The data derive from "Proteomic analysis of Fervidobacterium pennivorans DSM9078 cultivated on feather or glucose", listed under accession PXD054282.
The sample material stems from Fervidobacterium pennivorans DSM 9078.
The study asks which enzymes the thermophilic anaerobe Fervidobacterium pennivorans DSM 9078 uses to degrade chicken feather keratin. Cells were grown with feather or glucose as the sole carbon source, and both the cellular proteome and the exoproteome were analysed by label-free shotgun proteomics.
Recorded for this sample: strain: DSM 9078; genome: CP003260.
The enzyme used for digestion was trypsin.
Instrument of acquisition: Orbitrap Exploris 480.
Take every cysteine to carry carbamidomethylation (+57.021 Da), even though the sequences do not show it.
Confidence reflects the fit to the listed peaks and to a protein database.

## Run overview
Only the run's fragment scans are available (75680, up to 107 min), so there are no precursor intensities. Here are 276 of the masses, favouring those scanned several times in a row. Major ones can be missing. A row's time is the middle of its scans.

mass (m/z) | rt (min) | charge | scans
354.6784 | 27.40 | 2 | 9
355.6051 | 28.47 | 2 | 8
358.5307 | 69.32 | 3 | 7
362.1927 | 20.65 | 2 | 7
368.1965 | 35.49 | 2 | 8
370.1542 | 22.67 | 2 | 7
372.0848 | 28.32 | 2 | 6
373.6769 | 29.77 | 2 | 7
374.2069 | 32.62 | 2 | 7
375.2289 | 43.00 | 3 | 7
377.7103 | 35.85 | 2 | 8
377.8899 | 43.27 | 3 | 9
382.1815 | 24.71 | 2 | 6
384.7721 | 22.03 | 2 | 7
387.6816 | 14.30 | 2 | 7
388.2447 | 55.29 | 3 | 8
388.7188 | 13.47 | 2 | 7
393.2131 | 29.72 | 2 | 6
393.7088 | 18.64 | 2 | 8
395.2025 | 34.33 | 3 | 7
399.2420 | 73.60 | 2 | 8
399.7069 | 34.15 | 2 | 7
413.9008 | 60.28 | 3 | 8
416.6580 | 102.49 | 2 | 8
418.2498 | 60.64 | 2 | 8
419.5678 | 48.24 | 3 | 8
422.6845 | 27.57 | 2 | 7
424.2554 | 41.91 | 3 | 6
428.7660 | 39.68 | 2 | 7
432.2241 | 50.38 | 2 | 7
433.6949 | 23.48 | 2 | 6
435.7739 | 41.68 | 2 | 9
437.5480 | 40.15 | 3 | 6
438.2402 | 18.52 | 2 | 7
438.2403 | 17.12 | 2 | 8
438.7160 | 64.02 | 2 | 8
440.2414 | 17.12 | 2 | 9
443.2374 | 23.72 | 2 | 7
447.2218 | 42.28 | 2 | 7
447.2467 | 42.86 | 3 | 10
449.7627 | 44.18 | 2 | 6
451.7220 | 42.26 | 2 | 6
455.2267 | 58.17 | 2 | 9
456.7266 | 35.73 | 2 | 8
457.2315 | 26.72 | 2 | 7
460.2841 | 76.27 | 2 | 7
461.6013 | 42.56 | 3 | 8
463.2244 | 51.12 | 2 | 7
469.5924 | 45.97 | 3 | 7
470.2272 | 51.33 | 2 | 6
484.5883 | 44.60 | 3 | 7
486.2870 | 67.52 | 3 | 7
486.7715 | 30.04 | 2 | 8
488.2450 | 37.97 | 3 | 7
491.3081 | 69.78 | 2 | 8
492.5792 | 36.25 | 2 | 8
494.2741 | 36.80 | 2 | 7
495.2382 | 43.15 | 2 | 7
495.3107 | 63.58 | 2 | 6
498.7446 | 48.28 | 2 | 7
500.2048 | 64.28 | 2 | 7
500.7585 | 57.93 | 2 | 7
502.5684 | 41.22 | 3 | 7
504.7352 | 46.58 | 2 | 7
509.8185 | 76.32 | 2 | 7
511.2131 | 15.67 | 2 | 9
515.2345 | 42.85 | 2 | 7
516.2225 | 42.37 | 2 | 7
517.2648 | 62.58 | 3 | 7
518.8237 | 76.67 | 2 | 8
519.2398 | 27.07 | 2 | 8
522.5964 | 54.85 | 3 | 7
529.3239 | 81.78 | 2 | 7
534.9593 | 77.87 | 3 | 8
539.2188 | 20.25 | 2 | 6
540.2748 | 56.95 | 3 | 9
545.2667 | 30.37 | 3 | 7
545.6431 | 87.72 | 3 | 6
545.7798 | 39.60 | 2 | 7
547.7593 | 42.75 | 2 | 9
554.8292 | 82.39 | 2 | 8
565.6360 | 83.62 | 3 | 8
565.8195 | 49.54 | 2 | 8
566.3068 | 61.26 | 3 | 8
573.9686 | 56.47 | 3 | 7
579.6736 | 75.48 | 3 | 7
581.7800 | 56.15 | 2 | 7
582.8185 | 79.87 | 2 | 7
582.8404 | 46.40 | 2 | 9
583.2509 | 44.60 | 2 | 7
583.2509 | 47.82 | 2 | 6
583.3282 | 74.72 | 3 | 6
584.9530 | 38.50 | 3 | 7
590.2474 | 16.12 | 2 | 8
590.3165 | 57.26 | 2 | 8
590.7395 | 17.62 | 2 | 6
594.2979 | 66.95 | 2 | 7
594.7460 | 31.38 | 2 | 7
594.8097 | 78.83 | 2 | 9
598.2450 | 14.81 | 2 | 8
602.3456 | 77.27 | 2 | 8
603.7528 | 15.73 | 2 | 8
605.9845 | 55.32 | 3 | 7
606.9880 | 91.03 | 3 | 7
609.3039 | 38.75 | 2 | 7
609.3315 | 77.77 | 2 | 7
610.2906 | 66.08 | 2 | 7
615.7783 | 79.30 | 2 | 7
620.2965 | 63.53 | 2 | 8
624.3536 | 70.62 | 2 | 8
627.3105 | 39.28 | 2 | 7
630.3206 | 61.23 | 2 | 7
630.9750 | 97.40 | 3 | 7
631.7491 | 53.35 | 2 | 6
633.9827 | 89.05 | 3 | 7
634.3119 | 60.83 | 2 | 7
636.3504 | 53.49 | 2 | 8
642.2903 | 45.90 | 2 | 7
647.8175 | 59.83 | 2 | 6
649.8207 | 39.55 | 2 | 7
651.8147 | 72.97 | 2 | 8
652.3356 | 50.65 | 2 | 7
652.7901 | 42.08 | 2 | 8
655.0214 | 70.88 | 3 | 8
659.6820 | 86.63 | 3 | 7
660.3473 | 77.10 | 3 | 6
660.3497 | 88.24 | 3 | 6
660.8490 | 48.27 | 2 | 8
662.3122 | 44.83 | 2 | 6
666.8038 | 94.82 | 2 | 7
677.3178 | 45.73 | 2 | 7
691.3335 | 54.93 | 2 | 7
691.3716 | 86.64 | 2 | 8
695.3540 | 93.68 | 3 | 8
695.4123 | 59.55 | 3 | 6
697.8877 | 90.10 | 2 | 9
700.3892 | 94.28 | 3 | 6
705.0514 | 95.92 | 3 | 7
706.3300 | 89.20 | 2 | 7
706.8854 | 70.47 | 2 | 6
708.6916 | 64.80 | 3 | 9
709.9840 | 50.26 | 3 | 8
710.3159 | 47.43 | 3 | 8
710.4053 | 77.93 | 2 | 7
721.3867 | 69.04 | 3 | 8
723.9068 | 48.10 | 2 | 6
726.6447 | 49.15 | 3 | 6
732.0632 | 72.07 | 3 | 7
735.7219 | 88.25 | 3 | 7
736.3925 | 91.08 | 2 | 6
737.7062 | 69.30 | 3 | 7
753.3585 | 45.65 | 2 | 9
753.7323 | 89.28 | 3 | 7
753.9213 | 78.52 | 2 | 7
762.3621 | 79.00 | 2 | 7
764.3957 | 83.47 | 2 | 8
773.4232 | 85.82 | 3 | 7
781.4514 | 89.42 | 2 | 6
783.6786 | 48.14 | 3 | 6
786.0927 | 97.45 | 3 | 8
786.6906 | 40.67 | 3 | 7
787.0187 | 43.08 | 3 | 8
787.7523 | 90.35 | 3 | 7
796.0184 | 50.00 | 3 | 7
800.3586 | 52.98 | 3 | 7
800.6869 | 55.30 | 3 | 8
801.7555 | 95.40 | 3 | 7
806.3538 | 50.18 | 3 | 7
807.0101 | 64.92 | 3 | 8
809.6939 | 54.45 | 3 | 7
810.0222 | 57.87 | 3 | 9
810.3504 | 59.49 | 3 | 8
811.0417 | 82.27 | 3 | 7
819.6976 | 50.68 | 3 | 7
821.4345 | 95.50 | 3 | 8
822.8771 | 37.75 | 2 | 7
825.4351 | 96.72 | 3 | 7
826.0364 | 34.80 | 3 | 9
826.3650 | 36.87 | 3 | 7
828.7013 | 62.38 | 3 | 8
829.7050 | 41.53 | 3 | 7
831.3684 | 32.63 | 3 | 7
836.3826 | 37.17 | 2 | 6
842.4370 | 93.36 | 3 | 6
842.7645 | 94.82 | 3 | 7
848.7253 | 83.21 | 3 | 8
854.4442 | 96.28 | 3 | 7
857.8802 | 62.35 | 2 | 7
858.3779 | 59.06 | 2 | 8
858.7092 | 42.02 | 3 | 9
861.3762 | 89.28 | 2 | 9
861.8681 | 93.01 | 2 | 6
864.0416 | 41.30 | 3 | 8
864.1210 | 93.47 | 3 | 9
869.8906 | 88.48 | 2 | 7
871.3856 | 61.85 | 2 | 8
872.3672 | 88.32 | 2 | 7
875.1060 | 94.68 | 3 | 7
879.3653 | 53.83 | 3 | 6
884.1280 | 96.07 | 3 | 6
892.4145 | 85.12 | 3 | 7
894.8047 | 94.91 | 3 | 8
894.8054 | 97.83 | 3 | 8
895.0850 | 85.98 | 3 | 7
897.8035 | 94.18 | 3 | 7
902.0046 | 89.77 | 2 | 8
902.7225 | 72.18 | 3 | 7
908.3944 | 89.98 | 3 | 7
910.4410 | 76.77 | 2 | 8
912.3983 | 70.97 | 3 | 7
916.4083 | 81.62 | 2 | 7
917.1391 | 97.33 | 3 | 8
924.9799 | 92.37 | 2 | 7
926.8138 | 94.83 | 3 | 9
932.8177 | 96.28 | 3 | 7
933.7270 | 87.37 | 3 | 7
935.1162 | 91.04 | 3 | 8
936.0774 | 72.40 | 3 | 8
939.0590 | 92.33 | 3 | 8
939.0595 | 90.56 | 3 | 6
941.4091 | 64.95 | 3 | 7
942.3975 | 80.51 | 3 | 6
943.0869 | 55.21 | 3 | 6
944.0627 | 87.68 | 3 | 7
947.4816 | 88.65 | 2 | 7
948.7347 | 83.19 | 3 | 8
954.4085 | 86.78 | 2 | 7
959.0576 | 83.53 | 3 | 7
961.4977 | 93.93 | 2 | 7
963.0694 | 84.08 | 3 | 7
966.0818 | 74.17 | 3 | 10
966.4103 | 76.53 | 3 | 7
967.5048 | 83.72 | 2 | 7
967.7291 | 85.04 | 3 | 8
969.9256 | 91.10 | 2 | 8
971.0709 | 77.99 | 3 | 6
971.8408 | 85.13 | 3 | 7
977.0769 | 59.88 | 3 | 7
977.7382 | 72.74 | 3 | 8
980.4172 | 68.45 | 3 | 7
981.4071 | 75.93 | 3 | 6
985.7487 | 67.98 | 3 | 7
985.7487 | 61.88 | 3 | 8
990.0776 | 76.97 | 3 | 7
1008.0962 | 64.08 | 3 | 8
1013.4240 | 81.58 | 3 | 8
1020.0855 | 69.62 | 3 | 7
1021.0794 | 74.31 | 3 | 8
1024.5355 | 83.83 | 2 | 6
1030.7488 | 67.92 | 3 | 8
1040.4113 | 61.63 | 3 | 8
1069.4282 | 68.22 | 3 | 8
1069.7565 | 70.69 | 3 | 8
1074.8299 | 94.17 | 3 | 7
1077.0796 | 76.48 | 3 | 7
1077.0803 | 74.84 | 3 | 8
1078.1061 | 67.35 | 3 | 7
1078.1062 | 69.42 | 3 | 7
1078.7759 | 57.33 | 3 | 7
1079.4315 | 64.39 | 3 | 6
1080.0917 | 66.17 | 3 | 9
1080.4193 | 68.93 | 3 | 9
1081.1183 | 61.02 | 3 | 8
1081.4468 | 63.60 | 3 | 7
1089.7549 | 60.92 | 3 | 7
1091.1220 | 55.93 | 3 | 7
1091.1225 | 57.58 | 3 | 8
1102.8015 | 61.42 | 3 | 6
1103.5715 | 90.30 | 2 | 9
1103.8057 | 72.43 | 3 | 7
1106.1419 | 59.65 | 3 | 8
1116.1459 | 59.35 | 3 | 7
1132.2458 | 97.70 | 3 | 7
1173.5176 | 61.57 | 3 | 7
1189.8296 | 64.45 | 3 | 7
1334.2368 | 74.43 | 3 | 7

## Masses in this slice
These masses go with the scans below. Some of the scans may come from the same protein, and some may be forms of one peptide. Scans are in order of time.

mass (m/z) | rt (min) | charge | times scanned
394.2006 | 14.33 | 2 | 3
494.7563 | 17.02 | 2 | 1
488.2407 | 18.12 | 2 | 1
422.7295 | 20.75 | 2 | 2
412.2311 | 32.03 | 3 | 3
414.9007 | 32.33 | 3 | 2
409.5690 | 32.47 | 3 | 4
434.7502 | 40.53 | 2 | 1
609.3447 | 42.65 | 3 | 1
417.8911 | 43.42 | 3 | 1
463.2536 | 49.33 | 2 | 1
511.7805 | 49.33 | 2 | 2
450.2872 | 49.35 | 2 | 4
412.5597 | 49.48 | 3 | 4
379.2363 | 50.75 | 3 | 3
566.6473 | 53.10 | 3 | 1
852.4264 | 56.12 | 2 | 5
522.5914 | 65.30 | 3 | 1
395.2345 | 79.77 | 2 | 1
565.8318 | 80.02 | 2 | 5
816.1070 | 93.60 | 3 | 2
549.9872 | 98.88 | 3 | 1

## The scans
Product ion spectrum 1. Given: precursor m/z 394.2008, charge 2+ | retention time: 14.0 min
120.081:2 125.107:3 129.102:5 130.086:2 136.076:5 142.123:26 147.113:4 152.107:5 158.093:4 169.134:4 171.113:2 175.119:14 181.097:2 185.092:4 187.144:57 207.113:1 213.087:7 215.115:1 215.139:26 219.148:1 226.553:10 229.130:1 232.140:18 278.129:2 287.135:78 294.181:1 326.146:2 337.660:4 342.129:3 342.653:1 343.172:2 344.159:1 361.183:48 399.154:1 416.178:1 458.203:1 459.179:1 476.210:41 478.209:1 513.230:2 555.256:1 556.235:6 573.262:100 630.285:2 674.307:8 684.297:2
Peak identities: 175.119 is y1; 232.140 is y2; 361.183 is y3; 476.210 is y4; 573.262 is y5; 287.135 is y5^2; 674.307 is y6; 337.660 is y6^2; 215.139 is b2; 158.093 is y1-NH3; 215.115 is y2-NH3; 343.172 is y3-H2O; 344.159 is y3-NH3; 458.203 is y4-H2O; 459.179 is y4-NH3; 555.256 is y5-H2O; 556.235 is y5-NH3; 278.129 is y5-H2O^2; 294.181 is b3-H2O; 187.144 is a2; 185.092 is internal PD-CO; 213.087 is internal PD; 342.129 is internal PDE; 399.154 is internal PDEG
Assignment: ITPDEGR
Confidence: 99%

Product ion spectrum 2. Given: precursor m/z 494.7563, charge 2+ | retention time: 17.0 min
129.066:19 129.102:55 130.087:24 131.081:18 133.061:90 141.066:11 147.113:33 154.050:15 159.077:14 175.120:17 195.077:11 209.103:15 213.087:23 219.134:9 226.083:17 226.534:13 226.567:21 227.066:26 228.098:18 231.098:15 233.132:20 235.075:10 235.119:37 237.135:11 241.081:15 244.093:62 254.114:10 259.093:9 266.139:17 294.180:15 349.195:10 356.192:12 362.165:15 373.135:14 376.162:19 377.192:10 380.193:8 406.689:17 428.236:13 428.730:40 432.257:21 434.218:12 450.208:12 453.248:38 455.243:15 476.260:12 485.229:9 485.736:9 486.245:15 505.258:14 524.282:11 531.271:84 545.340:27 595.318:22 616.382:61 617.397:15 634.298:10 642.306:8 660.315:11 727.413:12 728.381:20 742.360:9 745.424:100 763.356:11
Peak identities: 147.113 is y1; 432.257 is y3; 545.340 is y4; 616.382 is y5; 745.424 is y6; 244.093 is b2; 373.135 is b3; 129.102 is y1-H2O; 130.087 is y1-NH3; 727.413 is y6-H2O; 428.236 is y7-H2O^2; 428.730 is y7-NH3^2; 226.083 is b2-H2O; 227.066 is b2-NH3; 486.245 is p-NH3^2
Assignment: DQEAIREK
Confidence: 99%

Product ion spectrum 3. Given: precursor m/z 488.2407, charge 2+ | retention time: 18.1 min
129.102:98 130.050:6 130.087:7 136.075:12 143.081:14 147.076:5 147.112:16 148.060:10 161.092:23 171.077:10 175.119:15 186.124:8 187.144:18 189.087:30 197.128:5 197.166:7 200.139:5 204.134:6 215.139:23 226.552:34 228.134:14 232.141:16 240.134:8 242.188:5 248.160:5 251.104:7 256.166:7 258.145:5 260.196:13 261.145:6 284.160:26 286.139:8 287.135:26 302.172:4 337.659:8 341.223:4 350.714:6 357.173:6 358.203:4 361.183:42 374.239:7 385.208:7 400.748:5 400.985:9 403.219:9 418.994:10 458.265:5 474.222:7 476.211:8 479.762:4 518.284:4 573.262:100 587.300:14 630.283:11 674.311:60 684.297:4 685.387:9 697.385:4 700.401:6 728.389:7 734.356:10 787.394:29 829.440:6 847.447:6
Relative to scan 1, this peptide measures about 188.08 Da heavier. Shared peaks include scan 1's y1, y2, y3, y4, y5, y5^2, y6 and y6^2. Moved by the same mass: that scan's b2 to 403.219 (b4 here).
Peak identities: 175.119 is y1; 232.141 is y2; 361.183 is y3; 476.211 is y4; 573.262 is y5; 287.135 is y5^2; 674.311 is y6; 337.659 is y6^2; 787.394 is y7; 189.087 is b2; 302.172 is b3; 403.219 is b4; 171.077 is b2-H2O; 284.160 is b3-H2O; 385.208 is b4-H2O; 161.092 is a2; 187.144 is internal TI-CO; 197.128 is internal TI-H2O; 215.139 is internal TI
Assignment: STITPDEGR
Confidence: 99%

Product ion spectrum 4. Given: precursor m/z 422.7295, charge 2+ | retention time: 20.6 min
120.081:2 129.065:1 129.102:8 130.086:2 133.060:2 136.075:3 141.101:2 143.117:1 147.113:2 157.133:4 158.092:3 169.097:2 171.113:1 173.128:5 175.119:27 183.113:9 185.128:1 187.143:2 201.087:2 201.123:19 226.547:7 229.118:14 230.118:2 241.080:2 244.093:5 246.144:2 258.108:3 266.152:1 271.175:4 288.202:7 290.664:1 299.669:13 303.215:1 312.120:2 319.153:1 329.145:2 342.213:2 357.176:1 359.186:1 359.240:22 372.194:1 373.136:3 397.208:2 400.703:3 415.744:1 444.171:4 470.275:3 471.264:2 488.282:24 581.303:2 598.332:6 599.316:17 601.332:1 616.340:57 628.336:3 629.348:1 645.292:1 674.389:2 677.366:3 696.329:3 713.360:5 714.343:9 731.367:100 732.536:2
Peak identities: 175.119 is y1; 288.202 is y2; 359.240 is y3; 488.282 is y4; 616.340 is y5; 731.367 is y6; 229.118 is b2; 357.176 is b3; 158.092 is y1-NH3; 271.175 is y2-NH3; 342.213 is y3-NH3; 470.275 is y4-H2O; 598.332 is y5-H2O; 599.316 is y5-NH3; 299.669 is y5-H2O^2; 713.360 is y6-H2O; 714.343 is y6-NH3; 201.123 is a2; 157.133 is internal AI-CO; 185.128 is internal AI; 201.087 is internal EA; 244.093 is internal DQ; 258.108 is internal QE; 329.145 is internal QEA; 373.136 is internal DQE; 444.171 is internal DQEA
Assignment: IDQEAIR
Confidence: 99%

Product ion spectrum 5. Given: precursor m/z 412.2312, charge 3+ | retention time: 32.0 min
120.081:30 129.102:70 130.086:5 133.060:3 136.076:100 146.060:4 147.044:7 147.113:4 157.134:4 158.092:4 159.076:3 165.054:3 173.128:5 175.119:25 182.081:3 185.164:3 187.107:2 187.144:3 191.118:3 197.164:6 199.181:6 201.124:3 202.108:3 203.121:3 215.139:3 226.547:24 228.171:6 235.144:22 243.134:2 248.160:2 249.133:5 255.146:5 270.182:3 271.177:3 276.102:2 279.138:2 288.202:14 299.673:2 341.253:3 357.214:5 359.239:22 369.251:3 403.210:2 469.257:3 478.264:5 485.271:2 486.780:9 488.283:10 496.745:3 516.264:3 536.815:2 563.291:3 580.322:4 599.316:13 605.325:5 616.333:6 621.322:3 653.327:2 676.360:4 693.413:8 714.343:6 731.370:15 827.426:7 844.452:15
Relative to scan 4, the neutral mass is about 390.23 Da heavier. Shared peaks include that scan's y1, y2, y3, y4, y5 and y6.
Peak identities: 175.119 is y1; 288.202 is y2; 359.239 is y3; 488.283 is y4; 616.333 is y5; 731.370 is y6; 844.452 is y7; 486.780 is y8^2; 158.092 is y1-NH3; 271.177 is y2-NH3; 599.316 is y5-NH3; 299.673 is y5-H2O^2; 714.343 is y6-NH3; 827.426 is y7-NH3; 478.264 is y8-NH3^2; 235.144 is a2; 228.171 is internal VK; 341.253 is internal VKI; 357.214 is internal KID; 485.271 is internal KIDQ; 136.076 is immonium Y
Assignment: YVKIDQEAIR
Confidence: 99%

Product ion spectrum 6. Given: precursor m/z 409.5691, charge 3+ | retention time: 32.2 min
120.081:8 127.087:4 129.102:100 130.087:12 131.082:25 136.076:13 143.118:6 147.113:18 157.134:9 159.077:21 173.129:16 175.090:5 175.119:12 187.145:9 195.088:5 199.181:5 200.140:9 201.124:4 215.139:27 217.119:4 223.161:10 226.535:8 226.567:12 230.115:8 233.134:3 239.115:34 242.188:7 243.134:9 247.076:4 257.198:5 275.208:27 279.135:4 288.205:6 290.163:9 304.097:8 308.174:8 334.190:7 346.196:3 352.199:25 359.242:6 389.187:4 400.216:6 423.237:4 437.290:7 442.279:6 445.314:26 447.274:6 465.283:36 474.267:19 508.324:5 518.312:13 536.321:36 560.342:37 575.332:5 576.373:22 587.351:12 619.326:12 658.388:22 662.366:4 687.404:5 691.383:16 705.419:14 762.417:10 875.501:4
Peak identities: 147.113 is y1; 275.208 is y2; 445.314 is y4; 223.161 is y4^2; 560.342 is y5; 691.383 is y6; 346.196 is y6^2; 762.417 is y7; 875.501 is y8; 239.115 is b2; 352.199 is b3; 465.283 is b4; 536.321 is b5; 129.102 is y1-H2O; 130.087 is y1-NH3; 257.198 is y2-H2O; 447.274 is b4-H2O; 518.312 is b5-H2O; 437.290 is a4; 508.324 is a5; 304.097 is internal MDG
Assignment: HTLLAMDGIKK
Confidence: 99%
Looks chimeric with: SAAIDLAR (2+), giving 159.077 is b2; 175.119 is y1; 230.115 is b3; 359.242 is y3; 474.267 is y4; 587.351 is y5; 658.388 is y6

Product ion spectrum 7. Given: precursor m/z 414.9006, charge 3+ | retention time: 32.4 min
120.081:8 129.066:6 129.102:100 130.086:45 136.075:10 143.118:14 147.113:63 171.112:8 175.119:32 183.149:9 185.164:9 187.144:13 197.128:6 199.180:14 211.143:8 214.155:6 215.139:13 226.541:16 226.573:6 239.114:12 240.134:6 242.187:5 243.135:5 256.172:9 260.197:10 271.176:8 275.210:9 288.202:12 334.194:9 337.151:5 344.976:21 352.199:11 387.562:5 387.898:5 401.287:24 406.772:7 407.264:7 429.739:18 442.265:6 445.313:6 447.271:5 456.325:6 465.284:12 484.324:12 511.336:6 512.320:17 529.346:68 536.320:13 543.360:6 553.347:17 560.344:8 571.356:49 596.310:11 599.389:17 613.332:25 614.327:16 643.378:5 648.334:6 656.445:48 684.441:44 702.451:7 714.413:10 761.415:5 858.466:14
Against scan 6, the neutral mass is about 15.99 Da heavier. The peaks in common include that scan's b2, b3, b4, b5, y1, y2, y4 and y5.
Peak identities: 147.113 is y1; 275.210 is y2; 445.313 is y4; 560.344 is y5; 239.114 is b2; 352.199 is b3; 465.284 is b4; 536.320 is b5; 129.102 is y1-H2O; 130.086 is y1-NH3; 643.378 is y6-CH4SO; 714.413 is y7-CH4SO; 447.271 is b4-H2O
Assignment: HTLLAM[Oxidation]DGIKK
Confidence: 99%
Looks chimeric with: KAIENGVQIIR (3+), giving 175.119 is y1; 288.202 is y2; 401.287 is y3; 442.265 is b4; 529.346 is y4; 613.332 is b6

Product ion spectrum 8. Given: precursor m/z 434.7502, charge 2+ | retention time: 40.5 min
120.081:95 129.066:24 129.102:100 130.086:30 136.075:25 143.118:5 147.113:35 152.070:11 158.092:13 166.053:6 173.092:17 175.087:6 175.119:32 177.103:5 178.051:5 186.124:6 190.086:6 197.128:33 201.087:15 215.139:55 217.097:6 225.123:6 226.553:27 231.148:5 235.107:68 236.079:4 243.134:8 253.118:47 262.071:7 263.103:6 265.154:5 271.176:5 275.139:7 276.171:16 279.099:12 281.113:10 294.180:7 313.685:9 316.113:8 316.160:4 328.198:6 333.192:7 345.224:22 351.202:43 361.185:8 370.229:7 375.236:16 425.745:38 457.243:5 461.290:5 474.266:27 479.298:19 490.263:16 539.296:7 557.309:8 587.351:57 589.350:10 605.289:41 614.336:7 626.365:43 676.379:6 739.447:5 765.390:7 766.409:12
Peak identities: 147.113 is y1; 294.180 is y2; 351.202 is y3; 479.298 is y4; 626.365 is y5; 313.685 is y5^2; 739.447 is y6; 370.229 is y6^2; 243.134 is b2; 129.102 is y1-H2O; 130.086 is y1-NH3; 276.171 is y2-H2O; 333.192 is y3-H2O; 461.290 is y4-H2O; 225.123 is b2-H2O; 557.309 is b5-H2O; 215.139 is a2; 425.745 is p-H2O^2; 120.081 is immonium F
Assignment: ELFKGFK
Confidence: 99%

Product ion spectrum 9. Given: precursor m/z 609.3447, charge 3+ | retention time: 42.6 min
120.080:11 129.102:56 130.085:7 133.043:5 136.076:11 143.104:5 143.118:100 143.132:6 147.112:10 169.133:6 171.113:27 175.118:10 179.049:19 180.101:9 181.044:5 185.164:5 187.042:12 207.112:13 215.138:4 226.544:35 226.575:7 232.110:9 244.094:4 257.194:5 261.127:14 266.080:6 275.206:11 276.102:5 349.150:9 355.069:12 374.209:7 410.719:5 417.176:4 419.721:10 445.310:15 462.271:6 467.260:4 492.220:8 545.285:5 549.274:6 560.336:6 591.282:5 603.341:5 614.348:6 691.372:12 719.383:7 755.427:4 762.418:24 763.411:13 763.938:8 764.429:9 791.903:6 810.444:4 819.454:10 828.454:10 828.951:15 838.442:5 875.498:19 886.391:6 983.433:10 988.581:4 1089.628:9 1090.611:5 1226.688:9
Relative to scan 6, the neutral mass is about 599.33 Da heavier. Shared peaks include that scan's y1, y2, y4, y5, y6, y7 and y8. Moved by the same mass: scan 6's b2 to 838.442 (b8 here).
Peak identities: 147.112 is y1; 275.206 is y2; 445.310 is y4; 560.336 is y5; 691.372 is y6; 762.418 is y7; 875.498 is y8; 988.581 is y9; 1089.628 is y10; 1226.688 is y11; 763.938 is y14^2; 828.454 is y15^2; 171.113 is b2; 838.442 is b8; 419.721 is b8^2; 129.102 is y1-H2O; 130.085 is y1-NH3; 257.194 is y2-H2O; 755.427 is y14-NH3^2; 819.454 is y15-H2O^2; 719.383 is b7-H2O; 410.719 is b8-H2O^2; 467.260 is b9-H2O^2; 143.118 is a2; 810.444 is a8; 603.341 is p-H2O^3; 215.138 is internal TL; 417.176 is internal MDGI; 828.951 is y15^2 iso1
Assignment: GIETAKHTLLAMDGIKK
Confidence: 99%

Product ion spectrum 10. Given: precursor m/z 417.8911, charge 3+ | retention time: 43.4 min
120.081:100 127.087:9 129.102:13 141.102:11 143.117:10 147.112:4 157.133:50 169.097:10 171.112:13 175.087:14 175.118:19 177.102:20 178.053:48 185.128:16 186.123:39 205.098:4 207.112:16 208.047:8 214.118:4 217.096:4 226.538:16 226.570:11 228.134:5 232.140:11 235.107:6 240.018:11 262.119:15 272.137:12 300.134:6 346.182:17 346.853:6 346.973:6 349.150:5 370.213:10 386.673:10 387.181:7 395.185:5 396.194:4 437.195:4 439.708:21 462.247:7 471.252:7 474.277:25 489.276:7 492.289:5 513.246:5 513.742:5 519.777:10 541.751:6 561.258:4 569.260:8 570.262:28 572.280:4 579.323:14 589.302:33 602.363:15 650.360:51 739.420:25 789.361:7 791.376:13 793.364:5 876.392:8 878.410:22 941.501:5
Peak identities: 175.118 is y1; 489.276 is y4; 602.363 is y5; 739.420 is y6; 370.213 is y6^2; 941.501 is y7; 471.252 is y7^2; 519.777 is y8^2; 346.853 is y8^3; 214.118 is b2; 513.246 is b4; 462.247 is y7-H2O^2; 186.123 is a2
Assignment: NVPW[Oxidation]HINSIR
Confidence: 90%

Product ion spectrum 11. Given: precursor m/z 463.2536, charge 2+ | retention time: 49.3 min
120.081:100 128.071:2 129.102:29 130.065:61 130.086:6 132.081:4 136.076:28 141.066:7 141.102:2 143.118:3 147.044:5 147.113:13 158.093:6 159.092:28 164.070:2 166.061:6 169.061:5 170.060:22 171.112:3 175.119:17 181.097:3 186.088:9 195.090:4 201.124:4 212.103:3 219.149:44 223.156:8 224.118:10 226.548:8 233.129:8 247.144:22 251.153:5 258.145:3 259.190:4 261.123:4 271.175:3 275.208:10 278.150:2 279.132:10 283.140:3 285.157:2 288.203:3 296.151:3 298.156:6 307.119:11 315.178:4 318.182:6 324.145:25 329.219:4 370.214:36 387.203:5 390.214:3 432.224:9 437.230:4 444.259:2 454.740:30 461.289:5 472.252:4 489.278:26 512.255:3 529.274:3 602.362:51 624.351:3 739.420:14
Against scan 10, this peptide measures about 326.16 Da lighter. Recurring here: scan 10's y1, y4, y5, y6 and y6^2.
Peak identities: 175.119 is y1; 288.203 is y2; 489.278 is y4; 602.362 is y5; 739.420 is y6; 370.214 is y6^2; 324.145 is b2; 437.230 is b3; 158.093 is y1-NH3; 271.175 is y2-NH3; 472.252 is y4-NH3; 296.151 is a2; 454.740 is p-NH3^2; 159.092 is immonium W
Assignment: WHINSIR
Confidence: 98%

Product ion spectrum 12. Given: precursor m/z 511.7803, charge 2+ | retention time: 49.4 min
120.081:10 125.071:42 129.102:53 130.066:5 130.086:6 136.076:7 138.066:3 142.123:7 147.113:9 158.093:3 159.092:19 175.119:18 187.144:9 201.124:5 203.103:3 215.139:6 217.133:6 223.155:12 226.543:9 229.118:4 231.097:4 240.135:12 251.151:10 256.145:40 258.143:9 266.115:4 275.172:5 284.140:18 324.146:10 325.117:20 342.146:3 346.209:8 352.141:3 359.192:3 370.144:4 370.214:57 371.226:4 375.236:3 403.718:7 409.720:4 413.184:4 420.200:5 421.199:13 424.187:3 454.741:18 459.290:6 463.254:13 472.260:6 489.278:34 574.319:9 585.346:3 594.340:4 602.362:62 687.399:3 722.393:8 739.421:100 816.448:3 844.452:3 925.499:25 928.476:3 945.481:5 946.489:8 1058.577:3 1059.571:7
Compared with scan 11, this peptide measures about 97.05 Da heavier. Shared peaks include that scan's y1, y4, y5, y6 and y6^2. Shifted by that mass: that scan's b2 to 421.199 (b3 here).
Peak identities: 175.119 is y1; 375.236 is y3; 489.278 is y4; 602.362 is y5; 739.421 is y6; 370.214 is y6^2; 925.499 is y7; 463.254 is y7^2; 284.140 is b2; 421.199 is b3; 158.093 is y1-NH3; 722.393 is y6-NH3; 454.741 is y7-NH3^2; 256.145 is a2; 201.124 is internal SI; 223.155 is internal HI-CO; 251.151 is internal HI; 324.146 is internal WH; 159.092 is immonium W
Assignment: PWHINSIR
Confidence: 99%

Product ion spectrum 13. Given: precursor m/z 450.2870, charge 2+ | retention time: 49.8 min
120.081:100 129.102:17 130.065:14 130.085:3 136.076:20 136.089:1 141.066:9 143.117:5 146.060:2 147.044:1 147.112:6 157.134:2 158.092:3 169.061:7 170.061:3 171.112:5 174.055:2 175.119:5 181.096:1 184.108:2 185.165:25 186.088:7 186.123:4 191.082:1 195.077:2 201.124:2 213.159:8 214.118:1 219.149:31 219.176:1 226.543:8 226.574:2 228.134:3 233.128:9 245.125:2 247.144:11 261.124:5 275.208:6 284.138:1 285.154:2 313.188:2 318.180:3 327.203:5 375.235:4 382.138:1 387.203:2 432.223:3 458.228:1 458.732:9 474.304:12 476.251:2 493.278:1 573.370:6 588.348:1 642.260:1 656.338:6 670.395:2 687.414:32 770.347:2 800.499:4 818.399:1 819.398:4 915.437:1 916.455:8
Peak identities: 175.119 is y1; 375.235 is y3; 474.304 is y4; 573.370 is y5; 687.414 is y6; 800.499 is y7; 213.159 is b2; 327.203 is b3; 158.092 is y1-NH3; 245.125 is y2-NH3; 670.395 is y6-NH3; 185.165 is a2; 313.188 is internal NVV
Assignment: VLNVVLSR
Confidence: 99%

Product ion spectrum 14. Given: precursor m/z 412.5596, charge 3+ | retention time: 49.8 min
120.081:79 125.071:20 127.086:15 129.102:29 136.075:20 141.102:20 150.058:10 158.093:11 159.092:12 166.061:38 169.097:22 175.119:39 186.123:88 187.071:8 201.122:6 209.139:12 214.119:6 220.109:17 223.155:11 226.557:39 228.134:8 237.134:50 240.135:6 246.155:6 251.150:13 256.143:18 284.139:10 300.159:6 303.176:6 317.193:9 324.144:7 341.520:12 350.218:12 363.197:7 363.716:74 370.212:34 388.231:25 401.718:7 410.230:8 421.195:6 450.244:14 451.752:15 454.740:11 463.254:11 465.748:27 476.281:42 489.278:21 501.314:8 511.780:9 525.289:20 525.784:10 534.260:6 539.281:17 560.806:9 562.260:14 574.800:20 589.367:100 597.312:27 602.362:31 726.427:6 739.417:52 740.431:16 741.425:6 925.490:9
Relative to scan 10, the neutral mass is about 15.99 Da lighter. Recurring here: scan 10's b2, y1, y4, y5, y6 and y6^2. Moved by the same mass, divided by the ion's charge: that scan's y7 to 925.490, y7^2 to 463.254, y8^2 to 511.780, y8^3 to 341.520.
Peak identities: 175.119 is y1; 489.278 is y4; 602.362 is y5; 739.417 is y6; 370.212 is y6^2; 925.490 is y7; 463.254 is y7^2; 511.780 is y8^2; 341.520 is y8^3; 214.119 is b2; 158.093 is y1-NH3; 454.740 is y7-NH3^2; 186.123 is a2; 421.195 is internal PWH; 159.092 is immonium W
Assignment: NVPWHINSIR
Confidence: 99%

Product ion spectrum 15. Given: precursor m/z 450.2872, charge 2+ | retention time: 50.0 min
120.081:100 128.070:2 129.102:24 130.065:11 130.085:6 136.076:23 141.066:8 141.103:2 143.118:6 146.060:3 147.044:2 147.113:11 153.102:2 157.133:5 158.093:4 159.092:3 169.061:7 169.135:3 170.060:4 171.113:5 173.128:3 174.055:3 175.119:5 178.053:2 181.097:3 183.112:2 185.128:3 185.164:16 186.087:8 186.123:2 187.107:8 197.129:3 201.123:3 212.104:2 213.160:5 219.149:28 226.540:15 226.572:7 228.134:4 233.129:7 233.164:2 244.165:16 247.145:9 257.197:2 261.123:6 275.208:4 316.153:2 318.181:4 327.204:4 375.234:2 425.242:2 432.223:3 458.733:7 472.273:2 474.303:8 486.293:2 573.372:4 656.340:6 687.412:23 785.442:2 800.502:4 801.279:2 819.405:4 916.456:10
The same precursor as scan 13 and at about the same time. Recurring here: that scan's b2, b3, y1, y3, y4, y5, y6 and y7.
Peak identities: 175.119 is y1; 375.234 is y3; 474.303 is y4; 573.372 is y5; 687.412 is y6; 800.502 is y7; 213.160 is b2; 327.204 is b3; 158.093 is y1-NH3; 185.164 is a2
Assignment: VLNVVLSR
Confidence: 99%

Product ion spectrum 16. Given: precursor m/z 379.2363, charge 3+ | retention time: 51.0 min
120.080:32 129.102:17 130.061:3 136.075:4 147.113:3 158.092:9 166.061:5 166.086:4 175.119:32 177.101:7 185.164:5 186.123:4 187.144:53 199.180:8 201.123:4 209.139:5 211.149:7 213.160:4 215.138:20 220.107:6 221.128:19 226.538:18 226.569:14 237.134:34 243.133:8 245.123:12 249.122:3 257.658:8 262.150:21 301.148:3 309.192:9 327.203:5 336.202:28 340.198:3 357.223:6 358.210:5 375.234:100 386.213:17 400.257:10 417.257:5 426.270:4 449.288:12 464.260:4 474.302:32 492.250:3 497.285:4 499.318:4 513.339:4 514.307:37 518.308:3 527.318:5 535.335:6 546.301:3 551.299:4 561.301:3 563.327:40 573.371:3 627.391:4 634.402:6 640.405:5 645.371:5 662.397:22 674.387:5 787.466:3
Against scan 15, the neutral mass is about 236.13 Da heavier. Recurring here: scan 15's y1, y3, y4 and y5. Moved by the same mass: scan 15's b2 to 449.288 (b4 here), b3 to 563.327 (b5 here).
Peak identities: 175.119 is y1; 262.150 is y2; 375.234 is y3; 474.302 is y4; 573.371 is y5; 237.134 is b2; 336.202 is b3; 449.288 is b4; 563.327 is b5; 662.397 is b6; 158.092 is y1-NH3; 245.123 is y2-NH3; 357.223 is y3-H2O; 358.210 is y3-NH3; 546.301 is b5-NH3; 645.371 is b6-NH3; 209.139 is a2; 535.335 is a5; 634.402 is a6; 185.164 is internal VL-CO; 201.123 is internal LS; 213.160 is internal VL; 327.203 is internal VLN; 426.270 is internal VLNV; 464.260 is internal HVLN
Assignment: VHVLNVVLSR
Confidence: 99%

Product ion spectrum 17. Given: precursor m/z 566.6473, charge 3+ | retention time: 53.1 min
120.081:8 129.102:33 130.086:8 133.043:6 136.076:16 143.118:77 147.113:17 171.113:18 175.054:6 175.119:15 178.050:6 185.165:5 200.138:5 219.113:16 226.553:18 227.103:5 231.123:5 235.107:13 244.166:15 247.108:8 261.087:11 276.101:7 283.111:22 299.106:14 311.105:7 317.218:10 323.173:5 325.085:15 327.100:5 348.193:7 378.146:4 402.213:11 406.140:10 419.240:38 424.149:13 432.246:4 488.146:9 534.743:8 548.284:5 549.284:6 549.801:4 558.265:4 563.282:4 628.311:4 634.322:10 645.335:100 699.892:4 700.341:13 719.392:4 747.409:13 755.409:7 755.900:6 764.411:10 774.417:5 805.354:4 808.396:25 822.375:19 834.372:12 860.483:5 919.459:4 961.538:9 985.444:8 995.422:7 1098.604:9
Compared with scan 9, the neutral mass is about 128.09 Da lighter. The peaks in common include scan 9's b2 and y1. Shifted by that mass: scan 9's y4 to 317.218 (y3 here), y5 to 432.246 (y4 here), y6 to 563.282 (y5 here), y7 to 634.322 (y6 here), y8 to 747.409 (y7 here).
Peak identities: 147.113 is y1; 317.218 is y3; 432.246 is y4; 563.282 is y5; 634.322 is y6; 747.409 is y7; 860.483 is y8; 961.538 is y9; 1098.604 is y10; 549.801 is y10^2; 699.892 is y13^2; 764.411 is y14^2; 171.113 is b2; 129.102 is y1-H2O; 130.086 is y1-NH3; 755.409 is y14-H2O^2; 755.900 is y14-NH3^2; 719.392 is b7-H2O; 143.118 is a2
Assignment: GIETAKHTLLAMDGIK
Confidence: 99%

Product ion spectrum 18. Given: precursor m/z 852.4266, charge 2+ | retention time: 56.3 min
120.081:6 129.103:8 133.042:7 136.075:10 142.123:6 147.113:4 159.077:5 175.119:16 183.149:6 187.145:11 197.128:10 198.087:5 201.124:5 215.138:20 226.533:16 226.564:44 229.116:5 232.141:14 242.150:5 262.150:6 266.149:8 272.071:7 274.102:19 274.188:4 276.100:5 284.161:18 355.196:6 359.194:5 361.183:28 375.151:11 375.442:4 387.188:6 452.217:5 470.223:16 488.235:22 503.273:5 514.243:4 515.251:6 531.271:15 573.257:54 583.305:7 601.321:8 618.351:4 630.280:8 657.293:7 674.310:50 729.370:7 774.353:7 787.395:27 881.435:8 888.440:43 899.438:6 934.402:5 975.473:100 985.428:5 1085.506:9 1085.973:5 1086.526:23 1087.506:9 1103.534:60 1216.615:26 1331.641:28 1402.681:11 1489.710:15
Against scan 3, the neutral mass is about 728.37 Da heavier. Shared peaks include scan 3's y1, y2, y3, y5, y6 and y7.
Peak identities: 175.119 is y1; 232.141 is y2; 361.183 is y3; 573.257 is y5; 674.310 is y6; 787.395 is y7; 888.440 is y8; 975.473 is y9; 1103.534 is y10; 1216.615 is y11; 1331.641 is y12; 1402.681 is y13; 1489.710 is y14; 215.138 is b2; 488.235 is b5; 601.321 is b6; 729.370 is b7; 197.128 is b2-H2O; 284.161 is b3-H2O; 355.196 is b4-H2O; 470.223 is b5-H2O; 583.305 is b6-H2O; 899.438 is b9-H2O; 187.145 is a2; 159.077 is internal SA; 201.124 is internal DL-CO; 229.116 is internal DL; 242.150 is internal LQ; 274.102 is internal SAD; 375.151 is internal TSAD; 387.188 is internal SADL
Assignment: LTSADLQSTITPDEGR
Confidence: 99%

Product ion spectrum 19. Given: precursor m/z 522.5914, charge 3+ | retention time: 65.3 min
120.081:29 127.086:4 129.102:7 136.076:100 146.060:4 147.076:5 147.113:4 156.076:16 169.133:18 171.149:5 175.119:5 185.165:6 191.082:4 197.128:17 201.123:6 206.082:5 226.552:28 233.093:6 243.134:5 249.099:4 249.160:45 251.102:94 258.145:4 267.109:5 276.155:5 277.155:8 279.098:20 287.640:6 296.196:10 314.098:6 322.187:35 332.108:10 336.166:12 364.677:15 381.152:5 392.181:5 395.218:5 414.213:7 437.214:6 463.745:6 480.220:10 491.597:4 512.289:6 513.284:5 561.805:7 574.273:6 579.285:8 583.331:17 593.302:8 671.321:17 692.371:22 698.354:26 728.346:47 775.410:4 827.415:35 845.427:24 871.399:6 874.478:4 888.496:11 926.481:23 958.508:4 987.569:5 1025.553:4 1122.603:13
Peak identities: 156.076 is y1; 512.289 is y4; 583.331 is y5; 698.354 is y6; 845.427 is y7; 958.508 is y8; 277.155 is b2; 827.415 is y7-H2O; 414.213 is y7-H2O^2; 249.160 is a2; 314.098 is internal ESD-H2O; 332.108 is internal ESD; 120.081 is immonium F; 136.076 is immonium Y
Assignment: YIESDLFDATRVH
Confidence: 99%

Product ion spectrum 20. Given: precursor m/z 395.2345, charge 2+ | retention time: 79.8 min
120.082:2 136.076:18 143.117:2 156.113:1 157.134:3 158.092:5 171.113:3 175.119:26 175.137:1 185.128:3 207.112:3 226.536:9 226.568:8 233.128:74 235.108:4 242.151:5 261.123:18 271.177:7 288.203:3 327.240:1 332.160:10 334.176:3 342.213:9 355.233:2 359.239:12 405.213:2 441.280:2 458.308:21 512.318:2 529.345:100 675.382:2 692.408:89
Peak identities: 175.119 is y1; 288.203 is y2; 359.239 is y3; 458.308 is y4; 529.345 is y5; 692.408 is y6; 261.123 is b2; 332.160 is b3; 158.092 is y1-NH3; 271.177 is y2-NH3; 342.213 is y3-NH3; 441.280 is y4-NH3; 512.318 is y5-NH3; 675.382 is y6-NH3; 233.128 is a2; 143.117 is internal AV-CO; 157.134 is internal AL-CO; 171.113 is internal AV; 185.128 is internal AL; 207.112 is internal YA-CO; 235.108 is internal YA; 242.151 is internal AVA; 334.176 is internal YAV; 355.233 is internal AVAL; 405.213 is internal YAVA; 136.076 is immonium Y
Assignment: PYAVALR
Confidence: 99%

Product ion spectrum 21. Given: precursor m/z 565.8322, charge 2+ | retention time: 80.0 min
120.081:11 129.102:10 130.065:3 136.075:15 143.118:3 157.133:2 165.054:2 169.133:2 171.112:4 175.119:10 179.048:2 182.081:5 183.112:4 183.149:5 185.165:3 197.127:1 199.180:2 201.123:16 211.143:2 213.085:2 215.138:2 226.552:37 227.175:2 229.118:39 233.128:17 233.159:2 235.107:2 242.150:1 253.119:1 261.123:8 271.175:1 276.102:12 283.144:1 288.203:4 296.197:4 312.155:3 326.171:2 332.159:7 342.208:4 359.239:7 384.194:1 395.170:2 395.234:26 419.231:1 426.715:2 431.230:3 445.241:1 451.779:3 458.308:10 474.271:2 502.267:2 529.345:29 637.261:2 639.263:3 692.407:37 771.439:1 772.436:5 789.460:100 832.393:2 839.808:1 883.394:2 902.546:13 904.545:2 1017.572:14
Compared with scan 20, this peptide measures about 341.20 Da heavier. The peaks in common include that scan's y1, y2, y3, y4, y5 and y6.
Peak identities: 175.119 is y1; 288.203 is y2; 359.239 is y3; 458.308 is y4; 529.345 is y5; 692.407 is y6; 789.460 is y7; 395.234 is y7^2; 902.546 is y8; 451.779 is y8^2; 1017.572 is y9; 229.118 is b2; 271.175 is y2-NH3; 201.123 is a2; 143.118 is internal AV-CO; 171.112 is internal AV; 183.149 is internal LP-CO; 211.143 is internal LP; 233.128 is internal PY-CO; 235.107 is internal YA; 242.150 is internal AVA; 261.123 is internal PY; 326.171 is internal DLP; 332.159 is internal PYA; 431.230 is internal PYAV; 445.241 is internal LPYA; 502.267 is internal PYAVA; 136.075 is immonium Y
Assignment: IDLPYAVALR
Confidence: 99%

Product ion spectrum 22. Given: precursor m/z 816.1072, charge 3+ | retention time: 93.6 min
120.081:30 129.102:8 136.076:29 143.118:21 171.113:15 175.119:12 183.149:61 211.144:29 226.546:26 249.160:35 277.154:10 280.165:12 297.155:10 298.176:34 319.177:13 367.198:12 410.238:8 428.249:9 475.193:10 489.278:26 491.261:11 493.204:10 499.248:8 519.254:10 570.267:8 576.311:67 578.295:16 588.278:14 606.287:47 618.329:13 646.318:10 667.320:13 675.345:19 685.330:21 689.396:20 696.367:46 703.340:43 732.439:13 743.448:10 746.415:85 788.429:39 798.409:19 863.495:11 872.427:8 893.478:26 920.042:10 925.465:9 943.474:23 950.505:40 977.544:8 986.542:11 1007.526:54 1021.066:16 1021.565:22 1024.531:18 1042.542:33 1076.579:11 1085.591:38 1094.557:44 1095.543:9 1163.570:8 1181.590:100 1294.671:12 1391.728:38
Peak identities: 175.119 is y1; 732.439 is y13^2; 863.495 is y15^2; 920.042 is y16^2; 977.544 is y17^2; 1021.066 is y18^2; 1085.591 is y19^2; 277.154 is b2; 1076.579 is y19-H2O^2; 703.340 is b6-H2O; 249.160 is a2; 120.081 is immonium F; 136.076 is immonium Y; 1021.565 is y18^2 iso1
Assignment: YIESDLFDATRVHVLNVVLSR
Confidence: 90%

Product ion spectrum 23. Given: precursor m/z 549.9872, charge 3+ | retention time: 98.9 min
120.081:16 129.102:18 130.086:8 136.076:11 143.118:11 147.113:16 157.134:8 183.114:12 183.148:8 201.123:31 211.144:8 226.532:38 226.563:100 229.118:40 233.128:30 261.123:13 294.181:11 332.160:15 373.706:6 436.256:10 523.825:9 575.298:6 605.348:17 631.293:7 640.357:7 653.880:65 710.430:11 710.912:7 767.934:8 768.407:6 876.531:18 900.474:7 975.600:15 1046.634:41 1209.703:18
Compared with scan 21, the neutral mass is about 517.29 Da heavier. Shared peaks include scan 21's b2. Moved by the same mass, divided by the ion's charge: that scan's y3 to 876.531 (y7 here), y4 to 975.600 (y8 here), y5 to 1046.634 (y9 here), y6 to 1209.703 (y10 here), y7^2 to 653.880 (y11^2 here).
Peak identities: 147.113 is y1; 294.181 is y2; 876.531 is y7; 975.600 is y8; 1046.634 is y9; 523.825 is y9^2; 1209.703 is y10; 605.348 is y10^2; 653.880 is y11^2; 436.256 is y11^3; 767.934 is y13^2; 229.118 is b2; 129.102 is y1-H2O; 130.086 is y1-NH3; 201.123 is a2; 183.148 is internal LP-CO; 211.144 is internal LP; 233.128 is internal PY-CO; 261.123 is internal PY; 332.160 is internal PYA; 120.081 is immonium F; 136.076 is immonium Y
Assignment: IDLPYAVALRELFK
Confidence: 99%

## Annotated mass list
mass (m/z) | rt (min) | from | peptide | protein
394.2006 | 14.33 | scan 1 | ITPDEGR | Cobalamin binding protein (H9UEU9)
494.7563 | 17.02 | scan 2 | DQEAIREK | Cobalamin binding protein (H9UEU9)
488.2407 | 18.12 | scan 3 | STITPDEGR | Cobalamin binding protein (H9UEU9)
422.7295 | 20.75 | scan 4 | IDQEAIR | Cobalamin binding protein (H9UEU9)
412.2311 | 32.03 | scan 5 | YVKIDQEAIR | Cobalamin binding protein (H9UEU9)
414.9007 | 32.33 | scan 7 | HTLLAM[Oxidation]DGIKK | Cobalamin binding protein (H9UEU9)
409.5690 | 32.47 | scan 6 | HTLLAMDGIKK | Cobalamin binding protein (H9UEU9)
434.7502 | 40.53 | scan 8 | ELFKGFK | Cobalamin binding protein (H9UEU9)
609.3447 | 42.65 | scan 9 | GIETAKHTLLAMDGIKK | Cobalamin binding protein (H9UEU9)
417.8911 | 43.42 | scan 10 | NVPW[Oxidation]HINSIR | Cobalamin binding protein (H9UEU9)
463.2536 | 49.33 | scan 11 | WHINSIR | Cobalamin binding protein (H9UEU9)
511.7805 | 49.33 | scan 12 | PWHINSIR | Cobalamin binding protein (H9UEU9)
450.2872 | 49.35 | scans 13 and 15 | VLNVVLSR | Cobalamin binding protein (H9UEU9)
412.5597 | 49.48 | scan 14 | NVPWHINSIR | Cobalamin binding protein (H9UEU9)
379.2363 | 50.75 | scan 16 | VHVLNVVLSR | Cobalamin binding protein (H9UEU9)
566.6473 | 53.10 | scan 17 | GIETAKHTLLAMDGIK | Cobalamin binding protein (H9UEU9)
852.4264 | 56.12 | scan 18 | LTSADLQSTITPDEGR | Cobalamin binding protein (H9UEU9)
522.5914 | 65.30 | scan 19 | YIESDLFDATRVH | Cobalamin binding protein (H9UEU9)
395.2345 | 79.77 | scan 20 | PYAVALR | Cobalamin binding protein (H9UEU9)
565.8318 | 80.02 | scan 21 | IDLPYAVALR | Cobalamin binding protein (H9UEU9)
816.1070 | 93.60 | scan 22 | YIESDLFDATRVHVLNVVLSR | Cobalamin binding protein (H9UEU9)
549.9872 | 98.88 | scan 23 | IDLPYAVALRELFK | Cobalamin binding protein (H9UEU9)

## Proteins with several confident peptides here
- Scans 1, 2, 3, 4, 5, 6, 7, 8, 9, 10, 11, 12, 13, 14, 15, 16, 17, 18, 19, 20, 21, 22 and 23: 20 peptides of Cobalamin binding protein (Ferpe_1994, H9UEU9). These scans cover residues 274-290 and 299-374 of its 732 residues.